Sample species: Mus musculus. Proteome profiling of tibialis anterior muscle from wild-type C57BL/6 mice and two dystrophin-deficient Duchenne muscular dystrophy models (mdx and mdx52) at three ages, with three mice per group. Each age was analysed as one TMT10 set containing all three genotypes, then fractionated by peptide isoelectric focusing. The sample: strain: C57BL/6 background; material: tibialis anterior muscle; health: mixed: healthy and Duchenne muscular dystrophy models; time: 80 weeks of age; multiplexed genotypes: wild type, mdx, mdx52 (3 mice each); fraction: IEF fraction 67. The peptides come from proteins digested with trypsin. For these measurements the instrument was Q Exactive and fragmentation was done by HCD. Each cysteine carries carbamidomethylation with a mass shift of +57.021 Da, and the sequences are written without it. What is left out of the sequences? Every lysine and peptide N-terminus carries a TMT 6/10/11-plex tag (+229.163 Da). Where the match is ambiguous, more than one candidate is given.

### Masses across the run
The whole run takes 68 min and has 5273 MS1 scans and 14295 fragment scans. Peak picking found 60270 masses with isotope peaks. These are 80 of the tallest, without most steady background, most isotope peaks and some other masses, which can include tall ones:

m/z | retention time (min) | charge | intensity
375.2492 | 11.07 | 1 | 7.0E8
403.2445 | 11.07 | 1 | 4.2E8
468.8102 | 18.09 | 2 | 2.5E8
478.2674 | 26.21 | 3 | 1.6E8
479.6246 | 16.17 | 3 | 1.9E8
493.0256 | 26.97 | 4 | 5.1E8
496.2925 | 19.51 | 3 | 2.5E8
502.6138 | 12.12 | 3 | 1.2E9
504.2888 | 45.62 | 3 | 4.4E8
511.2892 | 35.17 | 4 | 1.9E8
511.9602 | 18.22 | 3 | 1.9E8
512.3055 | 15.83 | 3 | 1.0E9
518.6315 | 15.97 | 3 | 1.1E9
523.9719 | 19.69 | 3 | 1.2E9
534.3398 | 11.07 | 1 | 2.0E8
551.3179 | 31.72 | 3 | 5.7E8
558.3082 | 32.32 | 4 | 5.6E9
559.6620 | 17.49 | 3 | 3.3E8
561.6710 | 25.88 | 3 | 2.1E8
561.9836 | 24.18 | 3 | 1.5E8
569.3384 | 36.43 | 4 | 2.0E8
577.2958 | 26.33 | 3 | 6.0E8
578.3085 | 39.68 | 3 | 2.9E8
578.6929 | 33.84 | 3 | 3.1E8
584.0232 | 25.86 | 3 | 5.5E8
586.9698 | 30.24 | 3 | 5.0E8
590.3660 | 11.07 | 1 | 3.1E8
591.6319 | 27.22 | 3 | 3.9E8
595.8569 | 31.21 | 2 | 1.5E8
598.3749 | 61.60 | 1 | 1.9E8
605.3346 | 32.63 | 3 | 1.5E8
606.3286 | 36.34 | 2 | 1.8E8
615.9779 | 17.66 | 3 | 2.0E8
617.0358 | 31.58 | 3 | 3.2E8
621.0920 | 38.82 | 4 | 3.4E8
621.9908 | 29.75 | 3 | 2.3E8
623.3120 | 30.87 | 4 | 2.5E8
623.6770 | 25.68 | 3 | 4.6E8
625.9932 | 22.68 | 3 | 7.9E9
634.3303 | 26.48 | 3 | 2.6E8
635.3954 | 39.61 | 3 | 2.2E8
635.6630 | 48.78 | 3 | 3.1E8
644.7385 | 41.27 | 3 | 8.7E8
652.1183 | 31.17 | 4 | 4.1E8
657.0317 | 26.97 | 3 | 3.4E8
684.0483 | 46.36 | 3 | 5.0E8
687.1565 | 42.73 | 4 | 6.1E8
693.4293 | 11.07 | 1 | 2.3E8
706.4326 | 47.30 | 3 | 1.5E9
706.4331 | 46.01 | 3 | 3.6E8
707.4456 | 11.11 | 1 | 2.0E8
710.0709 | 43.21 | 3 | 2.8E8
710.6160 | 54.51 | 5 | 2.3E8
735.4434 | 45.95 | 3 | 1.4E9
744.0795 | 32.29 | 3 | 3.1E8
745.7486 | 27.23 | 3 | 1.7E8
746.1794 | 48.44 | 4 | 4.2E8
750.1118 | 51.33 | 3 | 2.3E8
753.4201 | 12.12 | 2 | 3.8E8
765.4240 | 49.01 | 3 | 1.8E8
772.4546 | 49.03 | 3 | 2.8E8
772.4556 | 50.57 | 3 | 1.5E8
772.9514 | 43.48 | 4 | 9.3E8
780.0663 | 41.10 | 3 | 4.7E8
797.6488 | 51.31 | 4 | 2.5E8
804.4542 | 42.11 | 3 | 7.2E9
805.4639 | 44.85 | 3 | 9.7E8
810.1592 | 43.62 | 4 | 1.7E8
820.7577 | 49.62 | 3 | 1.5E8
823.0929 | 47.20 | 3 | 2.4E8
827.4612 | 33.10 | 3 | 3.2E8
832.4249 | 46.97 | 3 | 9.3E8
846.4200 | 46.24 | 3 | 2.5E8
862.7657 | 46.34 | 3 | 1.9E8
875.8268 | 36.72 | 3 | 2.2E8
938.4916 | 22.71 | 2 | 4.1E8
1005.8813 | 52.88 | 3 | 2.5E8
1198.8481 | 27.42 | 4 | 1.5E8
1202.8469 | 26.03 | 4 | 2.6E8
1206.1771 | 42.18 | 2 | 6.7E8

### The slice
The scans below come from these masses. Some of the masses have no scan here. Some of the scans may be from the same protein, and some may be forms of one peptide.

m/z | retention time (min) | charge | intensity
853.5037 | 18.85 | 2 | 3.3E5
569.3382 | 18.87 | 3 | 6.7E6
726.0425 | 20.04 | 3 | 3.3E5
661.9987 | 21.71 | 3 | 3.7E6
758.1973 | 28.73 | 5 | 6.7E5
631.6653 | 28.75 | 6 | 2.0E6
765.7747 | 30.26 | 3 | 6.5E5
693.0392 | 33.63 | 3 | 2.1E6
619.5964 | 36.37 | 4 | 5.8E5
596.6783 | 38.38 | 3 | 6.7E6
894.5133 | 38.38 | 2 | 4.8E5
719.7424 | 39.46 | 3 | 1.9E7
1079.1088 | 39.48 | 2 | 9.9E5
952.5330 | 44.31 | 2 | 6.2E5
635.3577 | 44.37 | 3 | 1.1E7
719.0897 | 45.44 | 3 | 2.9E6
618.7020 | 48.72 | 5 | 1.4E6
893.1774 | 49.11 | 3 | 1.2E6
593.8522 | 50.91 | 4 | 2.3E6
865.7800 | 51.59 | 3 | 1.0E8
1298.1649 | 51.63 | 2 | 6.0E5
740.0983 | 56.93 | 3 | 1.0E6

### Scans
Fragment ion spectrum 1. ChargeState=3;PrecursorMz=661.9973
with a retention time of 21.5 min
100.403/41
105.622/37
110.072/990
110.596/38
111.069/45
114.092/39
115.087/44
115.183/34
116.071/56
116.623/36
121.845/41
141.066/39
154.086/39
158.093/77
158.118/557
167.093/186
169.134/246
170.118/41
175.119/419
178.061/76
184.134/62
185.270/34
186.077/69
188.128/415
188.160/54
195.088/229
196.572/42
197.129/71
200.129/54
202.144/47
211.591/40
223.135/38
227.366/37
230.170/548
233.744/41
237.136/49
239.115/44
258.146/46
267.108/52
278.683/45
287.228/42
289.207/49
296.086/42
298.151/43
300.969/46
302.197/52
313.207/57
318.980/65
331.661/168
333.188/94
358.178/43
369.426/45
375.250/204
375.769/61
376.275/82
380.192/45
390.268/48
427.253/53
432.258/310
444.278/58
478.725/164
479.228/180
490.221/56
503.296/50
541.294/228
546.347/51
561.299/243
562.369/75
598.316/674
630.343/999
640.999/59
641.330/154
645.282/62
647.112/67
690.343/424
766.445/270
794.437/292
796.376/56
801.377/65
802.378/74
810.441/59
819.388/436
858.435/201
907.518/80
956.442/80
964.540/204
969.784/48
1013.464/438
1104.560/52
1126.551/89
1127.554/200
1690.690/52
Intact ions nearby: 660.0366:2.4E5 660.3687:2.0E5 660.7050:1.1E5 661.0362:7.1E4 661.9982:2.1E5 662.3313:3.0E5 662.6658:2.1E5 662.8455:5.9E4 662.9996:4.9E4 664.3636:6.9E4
Best candidate: M[Oxidation]NNGPVLGHEEEVGTR (confidence 99%)
Peak annotations:
175.12: y1
333.19: y3
432.26: y4
561.30: y5
690.34: y6
819.39: y7
956.44: y8
478.73: y8²⁺
1013.46: y9
1126.55: y10
858.44: b6
158.09: y1-NH3
801.38: y7-H2O
427.25: b2-CH4SO
541.29: b3-CH4SO
598.32: b4-CH4SO
645.28: b4-NH3
794.44: b6-CH4SO
907.52: b7-CH4SO
964.54: b8-CH4SO
258.15: int. VGT
110.07: immonium H
230.17: whole tag
479.23: y8²⁺ iso1

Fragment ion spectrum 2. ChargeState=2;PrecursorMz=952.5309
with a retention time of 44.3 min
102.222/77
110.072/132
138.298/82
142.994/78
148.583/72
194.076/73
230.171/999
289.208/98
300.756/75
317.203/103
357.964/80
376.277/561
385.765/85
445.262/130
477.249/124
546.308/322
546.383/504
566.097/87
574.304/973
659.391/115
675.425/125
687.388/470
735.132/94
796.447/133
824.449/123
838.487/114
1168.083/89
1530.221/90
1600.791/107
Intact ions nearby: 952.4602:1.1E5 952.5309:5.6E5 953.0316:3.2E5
Best candidate: SQELHELYEGLK (confidence 99%)
Peak annotations:
376.28: y1
546.38: y3
675.43: y4
838.49: y5
317.20: b1
445.26: b2
574.30: b3
687.39: b4
824.45: b5
477.25: b6²⁺
289.21: a1
546.31: a3
659.39: a4
796.45: a5
110.07: immonium H
230.17: whole tag

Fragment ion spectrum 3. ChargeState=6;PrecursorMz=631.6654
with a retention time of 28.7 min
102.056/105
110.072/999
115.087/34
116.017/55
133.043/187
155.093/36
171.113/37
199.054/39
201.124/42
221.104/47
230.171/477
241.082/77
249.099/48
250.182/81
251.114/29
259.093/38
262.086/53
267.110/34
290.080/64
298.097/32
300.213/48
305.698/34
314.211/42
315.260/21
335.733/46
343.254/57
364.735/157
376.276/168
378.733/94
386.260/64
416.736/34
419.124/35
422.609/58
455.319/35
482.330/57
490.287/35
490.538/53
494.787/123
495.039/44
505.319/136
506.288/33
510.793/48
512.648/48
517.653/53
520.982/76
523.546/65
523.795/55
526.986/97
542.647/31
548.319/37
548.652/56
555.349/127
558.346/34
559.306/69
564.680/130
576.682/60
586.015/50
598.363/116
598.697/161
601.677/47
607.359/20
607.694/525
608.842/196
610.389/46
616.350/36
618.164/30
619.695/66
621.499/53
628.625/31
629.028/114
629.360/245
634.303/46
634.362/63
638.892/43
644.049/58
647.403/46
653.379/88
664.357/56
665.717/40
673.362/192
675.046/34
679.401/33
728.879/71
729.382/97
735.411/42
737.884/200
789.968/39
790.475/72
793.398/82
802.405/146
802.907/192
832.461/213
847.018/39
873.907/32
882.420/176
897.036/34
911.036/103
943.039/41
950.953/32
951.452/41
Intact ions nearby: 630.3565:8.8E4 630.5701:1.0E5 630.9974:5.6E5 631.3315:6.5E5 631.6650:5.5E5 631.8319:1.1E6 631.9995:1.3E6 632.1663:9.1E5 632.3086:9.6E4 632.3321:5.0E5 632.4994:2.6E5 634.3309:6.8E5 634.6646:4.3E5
Best candidate: LRQEM[Oxidation]PKPTSLEHCEEEVERPTEEK (confidence 99%)
Peak annotations:
376.28: y1
505.32: y2
634.36: y3
735.41: y4
832.46: y5
416.74: y5²⁺
494.79: y6²⁺
559.31: y7²⁺
608.84: y8²⁺
673.36: y9²⁺
737.88: y10²⁺
802.41: y11²⁺
882.42: y12²⁺
950.95: y13²⁺
634.30: y13³⁺
343.25: b1
250.18: b2²⁺
314.21: b3²⁺
378.73: b4²⁺
679.40: b7²⁺
548.32: b10³⁺
586.02: b11³⁺
943.04: b12²⁺
629.03: b12³⁺
616.35: y3-H2O
664.36: y9-H2O²⁺
728.88: y10-H2O²⁺
793.40: y11-H2O²⁺
873.91: y12-NH3²⁺
482.33: b2-NH3
610.39: b3-NH3
305.70: b3-NH3²⁺
315.26: a1
201.12: int. SL
241.08: int. EE-H2O
249.10: int. EH-H2O
259.09: int. EE
262.09: int. CE-CO
267.11: int. EH
290.08: int. CE
298.10: int. HC
419.12: int. CEE
455.32: int. PK
102.06: immonium E
110.07: immonium H
133.04: immonium C(cam)
230.17: whole tag
548.65: b10³⁺ iso1
629.36: b12³⁺ iso1
729.38: y10-H2O²⁺ iso1
802.91: y11²⁺ iso1
951.45: y13²⁺ iso1

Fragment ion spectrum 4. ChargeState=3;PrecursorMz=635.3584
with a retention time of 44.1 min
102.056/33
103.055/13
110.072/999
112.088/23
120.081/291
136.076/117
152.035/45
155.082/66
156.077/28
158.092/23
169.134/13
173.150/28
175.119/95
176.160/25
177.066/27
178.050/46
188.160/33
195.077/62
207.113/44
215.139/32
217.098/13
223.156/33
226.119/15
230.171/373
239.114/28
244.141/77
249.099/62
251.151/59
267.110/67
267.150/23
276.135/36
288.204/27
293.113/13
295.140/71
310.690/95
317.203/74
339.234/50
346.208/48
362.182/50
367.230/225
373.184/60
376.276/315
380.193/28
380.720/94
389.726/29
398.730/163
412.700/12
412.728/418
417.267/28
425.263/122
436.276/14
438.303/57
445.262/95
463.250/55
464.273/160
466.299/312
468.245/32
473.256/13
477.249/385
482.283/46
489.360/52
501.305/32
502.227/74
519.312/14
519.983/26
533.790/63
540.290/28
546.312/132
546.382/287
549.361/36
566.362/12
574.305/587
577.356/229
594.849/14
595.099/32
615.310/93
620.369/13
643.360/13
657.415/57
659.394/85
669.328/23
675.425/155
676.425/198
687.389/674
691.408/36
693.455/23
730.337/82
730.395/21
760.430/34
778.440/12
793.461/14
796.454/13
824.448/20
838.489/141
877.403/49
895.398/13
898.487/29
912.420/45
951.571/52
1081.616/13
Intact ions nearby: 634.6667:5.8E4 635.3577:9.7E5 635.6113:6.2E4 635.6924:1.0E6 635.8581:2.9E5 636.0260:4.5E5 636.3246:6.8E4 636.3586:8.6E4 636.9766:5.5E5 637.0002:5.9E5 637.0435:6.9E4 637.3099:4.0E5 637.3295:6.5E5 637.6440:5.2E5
The same neutral mass as scan 2, in a different charge state and at about the same time. Recurring here: that scan's b3, b4, b5, b6²⁺, y1, y3, y4 and y5.
Best candidate: SQELHELYEGLK (confidence 99%)
Peak annotations:
376.28: y1
489.36: y2
546.38: y3
675.43: y4
838.49: y5
951.57: y6
317.20: b1
445.26: b2
574.31: b3
687.39: b4
824.45: b5
412.73: b5²⁺
477.25: b6²⁺
533.79: b7²⁺
657.42: y4-H2O
468.25: b6-H2O²⁺
417.27: a2
546.31: a3
659.39: a4
796.45: a5
223.16: int. LH-CO
239.11: int. HE-CO
249.10: int. HE-H2O
251.15: int. LH
267.11: int. HE
293.11: int. YE
362.18: int. ELH-H2O
380.19: int. ELH
102.06: immonium E
110.07: immonium H
136.08: immonium Y
230.17: whole tag

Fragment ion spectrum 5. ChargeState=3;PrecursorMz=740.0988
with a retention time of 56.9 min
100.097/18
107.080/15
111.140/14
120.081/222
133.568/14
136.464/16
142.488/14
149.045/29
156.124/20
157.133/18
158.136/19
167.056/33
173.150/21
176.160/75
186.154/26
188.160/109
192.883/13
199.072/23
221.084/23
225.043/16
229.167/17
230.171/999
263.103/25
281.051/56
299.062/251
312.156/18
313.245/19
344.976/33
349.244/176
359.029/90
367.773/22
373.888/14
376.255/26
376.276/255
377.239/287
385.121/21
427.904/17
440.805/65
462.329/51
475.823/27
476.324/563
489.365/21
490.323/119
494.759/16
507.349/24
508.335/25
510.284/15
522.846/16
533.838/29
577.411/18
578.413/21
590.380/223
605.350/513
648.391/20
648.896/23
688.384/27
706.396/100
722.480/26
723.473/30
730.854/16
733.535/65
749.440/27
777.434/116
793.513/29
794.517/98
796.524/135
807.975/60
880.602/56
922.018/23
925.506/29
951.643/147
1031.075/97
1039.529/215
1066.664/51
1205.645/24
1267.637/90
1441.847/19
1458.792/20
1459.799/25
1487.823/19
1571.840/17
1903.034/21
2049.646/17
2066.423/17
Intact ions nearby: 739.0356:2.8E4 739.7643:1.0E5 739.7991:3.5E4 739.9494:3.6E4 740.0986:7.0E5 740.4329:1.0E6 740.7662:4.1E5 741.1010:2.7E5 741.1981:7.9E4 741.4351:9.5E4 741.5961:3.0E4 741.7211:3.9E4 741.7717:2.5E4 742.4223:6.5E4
Best candidate: FLDTAFDLDAFKK (confidence 99%)
Peak annotations:
376.28: y1
733.54: y2
880.60: y3
440.81: y3²⁺
951.64: y4
476.32: y4²⁺
1066.66: y5
533.84: y5²⁺
590.38: y6²⁺
1441.85: y8
377.24: b1
490.32: b2
605.35: b3
706.40: b4
777.43: b5
1039.53: b7
1267.64: b9
688.38: b4-H2O
349.24: a1
462.33: a2
749.44: a5
263.10: int. FD
120.08: immonium F
230.17: whole tag

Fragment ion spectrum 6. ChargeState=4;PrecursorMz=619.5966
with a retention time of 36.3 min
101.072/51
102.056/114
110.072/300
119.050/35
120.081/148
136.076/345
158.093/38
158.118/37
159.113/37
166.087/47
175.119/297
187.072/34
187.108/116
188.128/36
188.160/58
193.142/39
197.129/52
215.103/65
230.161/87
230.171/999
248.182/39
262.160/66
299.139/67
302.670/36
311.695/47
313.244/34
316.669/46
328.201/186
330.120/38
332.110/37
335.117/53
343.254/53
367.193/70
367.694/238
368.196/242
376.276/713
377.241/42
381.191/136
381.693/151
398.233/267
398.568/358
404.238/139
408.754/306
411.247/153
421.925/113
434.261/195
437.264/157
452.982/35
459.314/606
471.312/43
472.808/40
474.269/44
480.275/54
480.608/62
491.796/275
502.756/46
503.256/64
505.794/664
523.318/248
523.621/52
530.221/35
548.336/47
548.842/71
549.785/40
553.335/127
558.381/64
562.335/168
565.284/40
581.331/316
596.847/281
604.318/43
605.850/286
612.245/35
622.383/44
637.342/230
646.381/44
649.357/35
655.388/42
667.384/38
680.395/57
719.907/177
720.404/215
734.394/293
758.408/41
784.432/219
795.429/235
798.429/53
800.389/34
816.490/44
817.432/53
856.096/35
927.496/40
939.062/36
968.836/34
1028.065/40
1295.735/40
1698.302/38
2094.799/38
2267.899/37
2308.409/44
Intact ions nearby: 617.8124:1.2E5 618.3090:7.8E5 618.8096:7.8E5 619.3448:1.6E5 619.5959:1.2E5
Best candidate: NKDGHISVEELGDVM[Oxidation]K at M+1 (confidence 99%)
Peak annotations:
376.28: y1
523.32: y2
262.16: y2²⁺
622.38: y3
311.70: y3²⁺
816.49: b3
408.75: b3²⁺
437.26: b4²⁺
505.79: b5²⁺
562.34: b6²⁺
605.85: b7²⁺
404.24: b7³⁺
655.39: b8²⁺
719.91: b9²⁺
480.28: b9³⁺
784.43: b10²⁺
459.31: y2-CH4SO
230.16: y2-CH4SO²⁺
558.38: y3-CH4SO
553.34: b6-H2O²⁺
596.85: b7-H2O²⁺
646.38: b8-H2O²⁺
102.06: immonium E
110.07: immonium H
230.17: whole tag
480.61: b9³⁺ iso1
720.40: b9²⁺ iso1

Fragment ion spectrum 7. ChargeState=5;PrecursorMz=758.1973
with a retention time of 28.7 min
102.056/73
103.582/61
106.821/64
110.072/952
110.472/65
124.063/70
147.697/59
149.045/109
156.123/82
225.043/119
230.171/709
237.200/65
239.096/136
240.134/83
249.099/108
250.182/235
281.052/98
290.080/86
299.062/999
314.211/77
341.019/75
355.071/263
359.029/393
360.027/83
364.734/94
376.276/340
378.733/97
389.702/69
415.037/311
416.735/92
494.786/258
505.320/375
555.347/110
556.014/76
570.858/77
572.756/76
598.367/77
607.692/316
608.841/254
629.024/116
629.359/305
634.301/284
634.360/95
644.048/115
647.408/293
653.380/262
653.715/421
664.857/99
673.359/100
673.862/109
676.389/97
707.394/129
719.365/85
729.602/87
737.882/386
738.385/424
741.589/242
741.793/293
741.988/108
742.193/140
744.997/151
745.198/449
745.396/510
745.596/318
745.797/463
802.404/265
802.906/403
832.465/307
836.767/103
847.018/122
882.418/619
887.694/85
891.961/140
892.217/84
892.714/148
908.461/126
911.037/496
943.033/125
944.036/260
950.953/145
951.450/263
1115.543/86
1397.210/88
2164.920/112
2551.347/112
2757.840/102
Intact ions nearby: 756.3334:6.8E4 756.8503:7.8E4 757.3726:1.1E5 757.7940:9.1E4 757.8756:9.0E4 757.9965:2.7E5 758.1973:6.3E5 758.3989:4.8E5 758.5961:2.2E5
Best candidate: LRQEM[Oxidation]PKPTSLEHCEEEVERPTEEK at M+2 (confidence 70%) or LRQEMP[Oxidation]KPTSLEHCEEEVERPTEEK at M+2 (confidence 15%) or LRQEMPKP[Oxidation]TSLEHCEEEVERPTEEK at M+2 (confidence 15%)
The fragments leave the site open.
Peak annotations, taking the likeliest candidate:
376.28: y1
505.32: y2
634.36: y3
832.47: y5
416.74: y5²⁺
494.79: y6²⁺
608.84: y8²⁺
673.36: y9²⁺
737.88: y10²⁺
802.40: y11²⁺
882.42: y12²⁺
950.95: y13²⁺
634.30: y13³⁺
1115.54: y16²⁺
250.18: b2²⁺
314.21: b3²⁺
378.73: b4²⁺
943.03: b12²⁺
629.02: b12³⁺
664.86: y9-NH3²⁺
745.00: prec-CH4SO⁵⁺
102.06: immonium E
110.07: immonium H
230.17: whole tag
629.36: b12³⁺ iso1
673.86: y9²⁺ iso1
738.39: y10²⁺ iso1
745.20: prec-CH4SO⁵⁺ iso1
745.40: prec-CH4SO⁵⁺ iso2
745.60: prec-CH4SO⁵⁺ iso3
802.91: y11²⁺ iso1
951.45: y13²⁺ iso1

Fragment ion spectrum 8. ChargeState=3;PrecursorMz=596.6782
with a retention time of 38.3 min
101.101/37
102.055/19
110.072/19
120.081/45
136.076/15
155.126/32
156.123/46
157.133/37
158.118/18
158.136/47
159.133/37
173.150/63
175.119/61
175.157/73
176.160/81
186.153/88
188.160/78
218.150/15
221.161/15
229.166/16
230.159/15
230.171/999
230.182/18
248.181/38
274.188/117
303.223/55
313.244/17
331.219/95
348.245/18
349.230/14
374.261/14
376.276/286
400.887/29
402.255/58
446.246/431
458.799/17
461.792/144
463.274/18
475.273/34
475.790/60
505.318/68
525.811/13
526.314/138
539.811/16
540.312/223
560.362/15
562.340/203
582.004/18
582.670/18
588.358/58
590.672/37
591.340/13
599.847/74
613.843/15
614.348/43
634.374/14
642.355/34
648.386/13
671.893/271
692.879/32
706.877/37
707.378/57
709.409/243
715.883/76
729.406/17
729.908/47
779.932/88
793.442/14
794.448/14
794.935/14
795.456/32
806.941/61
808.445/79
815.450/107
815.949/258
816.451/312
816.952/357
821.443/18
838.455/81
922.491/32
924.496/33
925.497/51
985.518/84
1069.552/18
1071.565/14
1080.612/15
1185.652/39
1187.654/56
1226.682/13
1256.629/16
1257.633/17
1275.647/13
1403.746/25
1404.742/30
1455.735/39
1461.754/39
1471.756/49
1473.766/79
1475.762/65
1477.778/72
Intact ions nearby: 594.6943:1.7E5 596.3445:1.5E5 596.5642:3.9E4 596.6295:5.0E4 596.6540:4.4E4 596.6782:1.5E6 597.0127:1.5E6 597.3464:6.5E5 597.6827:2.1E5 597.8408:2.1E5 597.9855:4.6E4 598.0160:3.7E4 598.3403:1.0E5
Best candidate: TDKFEFGEK (confidence 99%)
Peak annotations:
376.28: y1
505.32: y2
562.34: y3
709.41: y4
838.46: y5
985.52: y6
671.89: y7²⁺
729.41: y8²⁺
331.22: b1
446.25: b2
402.26: b3²⁺
475.79: b4²⁺
540.31: b5²⁺
1226.68: b6
613.84: b6²⁺
642.36: b7²⁺
706.88: b8²⁺
303.22: a1
590.67: prec-H2O³⁺
634.37: int. KFE
102.06: immonium E
120.08: immonium F
230.17: whole tag
707.38: b8²⁺ iso1

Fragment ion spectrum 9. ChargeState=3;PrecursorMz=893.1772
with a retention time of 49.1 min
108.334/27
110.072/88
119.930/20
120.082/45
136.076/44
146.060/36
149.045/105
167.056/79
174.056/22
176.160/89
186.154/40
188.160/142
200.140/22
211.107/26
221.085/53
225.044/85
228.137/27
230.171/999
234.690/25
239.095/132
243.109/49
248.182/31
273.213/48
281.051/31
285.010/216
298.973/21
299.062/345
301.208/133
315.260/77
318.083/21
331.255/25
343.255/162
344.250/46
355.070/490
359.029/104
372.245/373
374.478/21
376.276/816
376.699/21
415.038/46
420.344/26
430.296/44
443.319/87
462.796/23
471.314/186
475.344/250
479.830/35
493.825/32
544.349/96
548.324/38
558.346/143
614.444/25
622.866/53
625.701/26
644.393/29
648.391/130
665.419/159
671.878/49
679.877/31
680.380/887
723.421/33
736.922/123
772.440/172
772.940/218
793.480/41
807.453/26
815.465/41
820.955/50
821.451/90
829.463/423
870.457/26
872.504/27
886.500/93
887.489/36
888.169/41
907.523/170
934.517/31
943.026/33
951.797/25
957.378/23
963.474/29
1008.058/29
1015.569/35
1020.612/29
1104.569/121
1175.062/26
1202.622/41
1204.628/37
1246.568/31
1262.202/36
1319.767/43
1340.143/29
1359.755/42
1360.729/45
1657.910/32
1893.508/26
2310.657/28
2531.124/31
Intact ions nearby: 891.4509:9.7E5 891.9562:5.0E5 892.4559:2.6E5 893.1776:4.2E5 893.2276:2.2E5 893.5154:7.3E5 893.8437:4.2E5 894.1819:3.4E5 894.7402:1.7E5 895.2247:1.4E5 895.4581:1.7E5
Best candidate: LTGKQEEDLANINQW[Trp->Kynurenin]VK (confidence 90%)
Peak annotations:
376.28: y1
475.34: y2
665.42: y3
793.48: y4
907.52: y5
1020.61: y6
343.26: b1
493.83: b5²⁺
558.35: b6²⁺
622.87: b7²⁺
1359.76: b8
680.38: b8²⁺
736.92: b9²⁺
772.44: b10²⁺
1657.91: b11
829.46: b11²⁺
943.03: b13²⁺
648.39: y3-NH3
820.96: b11-NH3²⁺
934.52: b13-NH3²⁺
315.26: a1
644.39: int. TGKQ
230.17: whole tag
772.94: b10²⁺ iso1
821.45: b11-NH3²⁺ iso1

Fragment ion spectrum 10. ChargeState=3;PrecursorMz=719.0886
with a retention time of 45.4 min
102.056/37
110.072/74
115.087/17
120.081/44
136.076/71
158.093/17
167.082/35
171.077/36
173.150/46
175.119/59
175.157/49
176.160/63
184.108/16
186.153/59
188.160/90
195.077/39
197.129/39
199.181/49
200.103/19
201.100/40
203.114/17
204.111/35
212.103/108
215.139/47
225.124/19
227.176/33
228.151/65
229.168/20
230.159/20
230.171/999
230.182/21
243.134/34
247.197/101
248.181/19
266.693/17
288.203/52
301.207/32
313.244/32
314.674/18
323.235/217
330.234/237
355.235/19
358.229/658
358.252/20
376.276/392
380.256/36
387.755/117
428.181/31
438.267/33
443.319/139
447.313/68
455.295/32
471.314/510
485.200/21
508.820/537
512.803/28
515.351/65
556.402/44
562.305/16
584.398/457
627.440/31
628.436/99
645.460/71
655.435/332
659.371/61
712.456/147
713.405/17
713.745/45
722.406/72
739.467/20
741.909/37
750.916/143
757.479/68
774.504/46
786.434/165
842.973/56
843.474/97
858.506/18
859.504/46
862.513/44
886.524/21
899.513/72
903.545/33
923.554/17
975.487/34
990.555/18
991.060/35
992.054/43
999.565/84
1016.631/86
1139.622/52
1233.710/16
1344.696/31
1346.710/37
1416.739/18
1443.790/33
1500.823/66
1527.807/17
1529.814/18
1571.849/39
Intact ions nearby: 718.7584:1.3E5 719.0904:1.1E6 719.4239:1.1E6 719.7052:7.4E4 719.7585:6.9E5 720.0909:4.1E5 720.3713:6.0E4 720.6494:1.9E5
Best candidate: QLLAGPNTDLEELRK (confidence 99%)
Peak annotations:
376.28: y1
266.69: y2²⁺
645.46: y3
323.24: y3²⁺
774.50: y4
387.76: y4²⁺
903.55: y5
1016.63: y6
508.82: y6²⁺
1443.79: y10
722.41: y10²⁺
1500.82: y11
750.92: y11²⁺
1571.85: y12
786.43: y12²⁺
842.97: y13²⁺
899.51: y14²⁺
358.23: b1
471.31: b2
584.40: b3
655.44: b4
712.46: b5
923.55: b7
1139.62: b9
515.35: y2-NH3
628.44: y3-NH3
757.48: y4-NH3
886.52: y5-NH3
741.91: y11-H2O²⁺
330.23: a1
443.32: a2
556.40: a3
627.44: a4
184.11: int. PN-CO
199.18: int. LL-CO
212.10: int. PN
215.14: int. LE-CO
225.12: int. LE-H2O
227.18: int. LL
243.13: int. LE
355.24: int. LLAG
428.18: int. PNTD
102.06: immonium E
230.17: whole tag
843.47: y13²⁺ iso1

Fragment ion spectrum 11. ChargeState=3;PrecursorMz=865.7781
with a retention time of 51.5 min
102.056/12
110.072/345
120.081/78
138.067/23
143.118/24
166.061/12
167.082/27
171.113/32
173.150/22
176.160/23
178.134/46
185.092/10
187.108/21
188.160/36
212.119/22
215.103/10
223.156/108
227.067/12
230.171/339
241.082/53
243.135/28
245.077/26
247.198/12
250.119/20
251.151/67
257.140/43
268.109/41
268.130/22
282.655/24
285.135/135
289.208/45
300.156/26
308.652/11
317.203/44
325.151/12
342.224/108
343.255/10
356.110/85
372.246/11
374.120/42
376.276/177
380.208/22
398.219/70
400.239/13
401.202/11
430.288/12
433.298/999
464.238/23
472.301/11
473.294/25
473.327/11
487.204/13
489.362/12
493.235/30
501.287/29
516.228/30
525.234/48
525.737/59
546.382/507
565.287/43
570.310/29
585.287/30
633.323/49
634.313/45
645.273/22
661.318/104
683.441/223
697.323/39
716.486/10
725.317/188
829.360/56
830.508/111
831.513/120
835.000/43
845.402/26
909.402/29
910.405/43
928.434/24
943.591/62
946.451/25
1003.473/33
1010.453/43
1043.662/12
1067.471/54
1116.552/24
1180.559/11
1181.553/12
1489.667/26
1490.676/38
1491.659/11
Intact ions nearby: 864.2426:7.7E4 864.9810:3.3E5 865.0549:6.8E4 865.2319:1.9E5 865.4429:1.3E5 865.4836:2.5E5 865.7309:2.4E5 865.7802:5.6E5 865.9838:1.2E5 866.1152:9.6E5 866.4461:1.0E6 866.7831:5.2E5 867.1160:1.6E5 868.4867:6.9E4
Best candidate: SM[Oxidation]TCPSTGLEEDVLFHIGK (confidence 99%)
Peak annotations:
376.28: y1
433.30: y2
546.38: y3
683.44: y4
342.22: y4²⁺
830.51: y5
943.59: y6
472.30: y6²⁺
317.20: b1
464.24: b2
565.29: b3
725.32: b4
909.40: b6
1010.45: b7
1067.47: b8
1180.56: b9
400.24: b2-CH4SO
501.29: b3-CH4SO
661.32: b4-CH4SO
845.40: b6-CH4SO
946.45: b7-CH4SO
1003.47: b8-CH4SO
1116.55: b9-CH4SO
1489.67: b12-CH4SO
289.21: a1
697.32: a4
143.12: int. GL-CO
167.08: int. PS-H2O
171.11: int. GL
185.09: int. PS
187.11: int. DV-CO
215.10: int. DV
223.16: int. HI-CO
227.07: int. ED-H2O
243.14: int. LE
245.08: int. ED
251.15: int. HI
257.14: int. FH-CO
285.14: int. FH
300.16: int. GLE
356.11: int. EED-H2O
374.12: int. EED
398.22: int. LFH
401.20: int. TGLE
487.20: int. LEED
585.29: int. PSTGLE
102.06: immonium E
110.07: immonium H
120.08: immonium F
230.17: whole tag
1181.55: b9 iso1
1490.68: b12-CH4SO iso1

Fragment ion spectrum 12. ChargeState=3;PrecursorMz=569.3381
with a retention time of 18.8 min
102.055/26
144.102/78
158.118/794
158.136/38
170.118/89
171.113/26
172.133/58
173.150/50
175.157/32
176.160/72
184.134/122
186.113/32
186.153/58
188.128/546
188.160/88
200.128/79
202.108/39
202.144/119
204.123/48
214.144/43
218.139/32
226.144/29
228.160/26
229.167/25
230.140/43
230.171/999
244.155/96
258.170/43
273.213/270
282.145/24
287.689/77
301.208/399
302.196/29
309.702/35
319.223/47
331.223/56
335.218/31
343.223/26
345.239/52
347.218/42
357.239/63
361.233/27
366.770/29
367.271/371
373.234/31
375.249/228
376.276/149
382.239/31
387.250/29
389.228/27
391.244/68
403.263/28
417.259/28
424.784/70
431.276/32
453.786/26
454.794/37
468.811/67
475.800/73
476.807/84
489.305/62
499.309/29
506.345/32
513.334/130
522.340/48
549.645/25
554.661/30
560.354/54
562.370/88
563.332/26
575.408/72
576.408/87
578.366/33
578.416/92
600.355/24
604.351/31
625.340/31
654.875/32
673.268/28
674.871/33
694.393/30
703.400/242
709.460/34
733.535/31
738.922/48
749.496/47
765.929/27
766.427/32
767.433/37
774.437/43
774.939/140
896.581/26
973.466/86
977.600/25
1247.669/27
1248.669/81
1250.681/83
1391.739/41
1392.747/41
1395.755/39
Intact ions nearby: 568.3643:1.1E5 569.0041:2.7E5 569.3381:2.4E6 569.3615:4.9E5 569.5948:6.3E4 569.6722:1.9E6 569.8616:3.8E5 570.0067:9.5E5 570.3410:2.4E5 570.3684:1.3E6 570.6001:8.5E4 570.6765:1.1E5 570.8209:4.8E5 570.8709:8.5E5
Best candidate: APTTEEDKK (confidence 99%)
Peak annotations:
376.28: y1
733.54: y2
367.27: y2²⁺
424.78: y3²⁺
977.60: y4
489.31: y4²⁺
604.35: y6²⁺
654.88: y7²⁺
703.40: y8²⁺
301.21: b1
499.31: b3
600.36: b4
973.47: b7
694.39: y8-H2O²⁺
273.21: a1
563.33: prec-H2O³⁺
673.27: int. PTTEED
102.06: immonium E
230.17: whole tag

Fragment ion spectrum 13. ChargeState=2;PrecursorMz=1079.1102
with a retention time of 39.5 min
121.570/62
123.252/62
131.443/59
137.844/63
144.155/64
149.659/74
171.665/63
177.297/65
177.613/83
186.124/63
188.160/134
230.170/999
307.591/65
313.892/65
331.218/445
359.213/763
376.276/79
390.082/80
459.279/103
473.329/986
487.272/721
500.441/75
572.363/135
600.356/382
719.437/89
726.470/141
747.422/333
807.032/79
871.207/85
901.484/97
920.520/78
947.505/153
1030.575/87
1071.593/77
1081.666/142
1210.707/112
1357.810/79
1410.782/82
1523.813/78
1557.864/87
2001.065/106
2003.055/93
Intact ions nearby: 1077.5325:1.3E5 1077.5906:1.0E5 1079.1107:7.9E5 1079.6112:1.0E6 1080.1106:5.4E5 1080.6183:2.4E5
Best candidate: EQLFAEEAGARPGVPK (confidence 99%)
Peak annotations:
376.28: y1
473.33: y2
726.47: y5
1081.67: y9
1210.71: y10
1410.78: y12
1557.86: y13
359.21: b1
487.27: b2
600.36: b3
747.42: b4
947.51: b6
331.22: a1
459.28: a2
572.36: a3
230.17: whole tag

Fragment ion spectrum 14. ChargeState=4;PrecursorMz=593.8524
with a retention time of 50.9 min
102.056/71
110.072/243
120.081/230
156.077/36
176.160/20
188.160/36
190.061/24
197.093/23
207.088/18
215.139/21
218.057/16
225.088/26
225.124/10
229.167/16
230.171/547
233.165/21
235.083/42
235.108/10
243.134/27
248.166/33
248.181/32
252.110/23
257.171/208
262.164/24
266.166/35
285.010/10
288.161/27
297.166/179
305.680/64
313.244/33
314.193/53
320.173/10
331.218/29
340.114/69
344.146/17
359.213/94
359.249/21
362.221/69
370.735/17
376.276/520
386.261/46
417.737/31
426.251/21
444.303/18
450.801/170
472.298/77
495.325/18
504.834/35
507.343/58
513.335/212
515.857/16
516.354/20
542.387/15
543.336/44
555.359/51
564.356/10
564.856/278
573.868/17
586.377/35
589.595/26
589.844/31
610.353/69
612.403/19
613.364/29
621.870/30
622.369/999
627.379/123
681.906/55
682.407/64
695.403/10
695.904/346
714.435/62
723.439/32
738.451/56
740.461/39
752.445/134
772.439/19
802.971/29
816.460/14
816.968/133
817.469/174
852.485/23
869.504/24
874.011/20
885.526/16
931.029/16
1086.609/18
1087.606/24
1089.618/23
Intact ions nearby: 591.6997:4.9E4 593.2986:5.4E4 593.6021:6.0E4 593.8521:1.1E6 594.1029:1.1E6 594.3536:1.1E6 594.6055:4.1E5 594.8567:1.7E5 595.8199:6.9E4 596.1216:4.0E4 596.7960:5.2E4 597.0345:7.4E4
Best candidate: EIAKLDDFLELNHK (confidence 99%)
Peak annotations:
376.28: y1
513.34: y2
257.17: y2²⁺
627.38: y3
314.19: y3²⁺
740.46: y4
370.74: y4²⁺
869.50: y5
359.21: b1
472.30: b2
543.34: b3
450.80: b4²⁺
507.34: b5²⁺
564.86: b6²⁺
622.37: b7²⁺
695.90: b8²⁺
752.45: b9²⁺
816.97: b10²⁺
359.25: y1-NH3
495.33: y2-H2O
610.35: y3-NH3
305.68: y3-NH3²⁺
723.44: y4-NH3
362.22: y4-NH3²⁺
852.49: y5-NH3
426.25: y5-H2O²⁺
613.36: b7-H2O²⁺
331.22: a1
444.30: a2
589.60: prec-NH3⁴⁺
215.14: int. LE-CO
225.12: int. LE-H2O
243.13: int. LE
252.11: int. NH
344.15: int. LDD
542.39: int. IAK
586.38: int. KLD
102.06: immonium E
110.07: immonium H
120.08: immonium F
230.17: whole tag
589.84: prec-NH3⁴⁺ iso1
817.47: b10²⁺ iso1

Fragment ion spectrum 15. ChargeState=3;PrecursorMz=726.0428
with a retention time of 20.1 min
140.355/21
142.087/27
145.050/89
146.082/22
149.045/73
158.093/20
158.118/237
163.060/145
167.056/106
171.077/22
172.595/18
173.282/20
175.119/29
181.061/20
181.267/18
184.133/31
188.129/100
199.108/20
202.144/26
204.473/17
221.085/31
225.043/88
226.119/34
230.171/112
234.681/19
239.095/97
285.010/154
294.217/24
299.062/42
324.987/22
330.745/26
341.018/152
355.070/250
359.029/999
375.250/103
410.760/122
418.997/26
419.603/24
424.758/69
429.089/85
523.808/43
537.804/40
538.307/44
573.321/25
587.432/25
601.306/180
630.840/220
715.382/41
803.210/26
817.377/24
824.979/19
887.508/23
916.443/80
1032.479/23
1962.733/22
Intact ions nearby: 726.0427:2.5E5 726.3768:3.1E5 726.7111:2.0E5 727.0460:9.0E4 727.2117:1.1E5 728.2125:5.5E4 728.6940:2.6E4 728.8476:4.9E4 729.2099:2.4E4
Best candidate: KTCPEADVSEPQNSR (confidence 99%)
Peak annotations:
175.12: y1
601.31: y5
817.38: y7
916.44: y8
587.43: b1
294.22: b1²⁺
424.76: b3²⁺
537.80: b5²⁺
573.32: b6²⁺
630.84: b7²⁺
158.09: y1-NH3
715.38: b9-NH3²⁺
230.17: whole tag
538.31: b5²⁺ iso1

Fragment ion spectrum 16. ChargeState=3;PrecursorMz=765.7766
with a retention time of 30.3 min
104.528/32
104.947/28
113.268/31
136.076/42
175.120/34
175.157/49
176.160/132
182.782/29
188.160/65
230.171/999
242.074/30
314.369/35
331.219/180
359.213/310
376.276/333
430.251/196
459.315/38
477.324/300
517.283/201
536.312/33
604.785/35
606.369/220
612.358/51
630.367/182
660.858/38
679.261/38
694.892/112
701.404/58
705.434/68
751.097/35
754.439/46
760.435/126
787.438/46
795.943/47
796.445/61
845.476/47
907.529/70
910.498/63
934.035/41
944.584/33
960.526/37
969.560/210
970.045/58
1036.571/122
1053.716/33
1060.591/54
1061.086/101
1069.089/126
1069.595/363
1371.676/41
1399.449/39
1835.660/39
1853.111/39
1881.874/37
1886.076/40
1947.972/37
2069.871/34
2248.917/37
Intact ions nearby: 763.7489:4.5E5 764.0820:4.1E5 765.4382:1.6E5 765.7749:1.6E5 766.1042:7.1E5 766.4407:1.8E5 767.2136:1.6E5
Best candidate: EASLASNKETTVETK (confidence 99%)
Peak annotations:
376.28: y1
477.32: y2
606.37: y3
705.43: y4
907.53: y6
1036.57: y7
754.44: y9²⁺
359.21: b1
430.25: b2
517.28: b3
630.37: b4
701.40: b5
694.89: b9²⁺
795.94: b11²⁺
845.48: b12²⁺
960.53: b14²⁺
459.32: y2-H2O
612.36: b4-H2O
331.22: a1
230.17: whole tag
796.45: b11²⁺ iso1

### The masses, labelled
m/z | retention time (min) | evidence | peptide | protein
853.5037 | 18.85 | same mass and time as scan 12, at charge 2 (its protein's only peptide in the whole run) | APTTEEDKK | Eif3c (rests on one peptide)
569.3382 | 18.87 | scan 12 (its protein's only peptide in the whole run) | APTTEEDKK | Eif3c (rests on one peptide)
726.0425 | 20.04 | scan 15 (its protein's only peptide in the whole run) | KTCPEADVSEPQNSR | Eya4 (rests on one peptide)
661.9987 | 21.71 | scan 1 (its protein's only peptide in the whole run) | M[Oxidation]NNGPVLGHEEEVGTR | St3gal6 (rests on one peptide)
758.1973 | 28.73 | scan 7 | LRQEM[Oxidation]PKPTSLEHCEEEVERPTEEK at M+2 (site uncertain) | Cmya5
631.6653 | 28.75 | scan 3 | LRQEM[Oxidation]PKPTSLEHCEEEVERPTEEK | Cmya5
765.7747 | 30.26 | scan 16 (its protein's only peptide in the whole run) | EASLASNKETTVETK | Prg4 (rests on one peptide)
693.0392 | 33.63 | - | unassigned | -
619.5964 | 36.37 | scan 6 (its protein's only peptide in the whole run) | NKDGHISVEELGDVM[Oxidation]K at M+1 | Calm4 (rests on one peptide)
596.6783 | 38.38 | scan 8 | TDKFEFGEK | Tnnt3
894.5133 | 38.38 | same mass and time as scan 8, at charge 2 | TDKFEFGEK | Tnnt3
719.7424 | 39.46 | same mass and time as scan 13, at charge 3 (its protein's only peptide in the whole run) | EQLFAEEAGARPGVPK | Vwa1 (rests on one peptide)
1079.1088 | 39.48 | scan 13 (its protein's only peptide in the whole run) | EQLFAEEAGARPGVPK | Vwa1 (rests on one peptide)
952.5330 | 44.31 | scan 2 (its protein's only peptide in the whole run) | SQELHELYEGLK | Pdxk (rests on one peptide)
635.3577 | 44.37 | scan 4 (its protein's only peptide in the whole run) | SQELHELYEGLK | Pdxk (rests on one peptide)
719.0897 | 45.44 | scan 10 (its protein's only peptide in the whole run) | QLLAGPNTDLEELRK | Tbc1d22a (rests on one peptide)
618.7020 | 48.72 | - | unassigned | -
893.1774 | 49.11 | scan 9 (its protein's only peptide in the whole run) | LTGKQEEDLANINQW[Trp->Kynurenin]VK | Serpinf2 (rests on one peptide)
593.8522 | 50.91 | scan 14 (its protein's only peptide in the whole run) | EIAKLDDFLELNHK | Ublcp1 (rests on one peptide)
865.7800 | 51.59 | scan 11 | SM[Oxidation]TCPSTGLEEDVLFHIGK | Ogdh
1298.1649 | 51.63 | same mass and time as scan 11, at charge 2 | SM[Oxidation]TCPSTGLEEDVLFHIGK | Ogdh
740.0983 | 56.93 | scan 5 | FLDTAFDLDAFKK | Ogdh

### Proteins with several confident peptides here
- Scans 5 and 11: 2 peptides of 2-oxoglutarate dehydrogenase complex component E1 (Ogdh, Q60597). These scans cover residues 601-619 and 1009-1021 of its 1023 residues.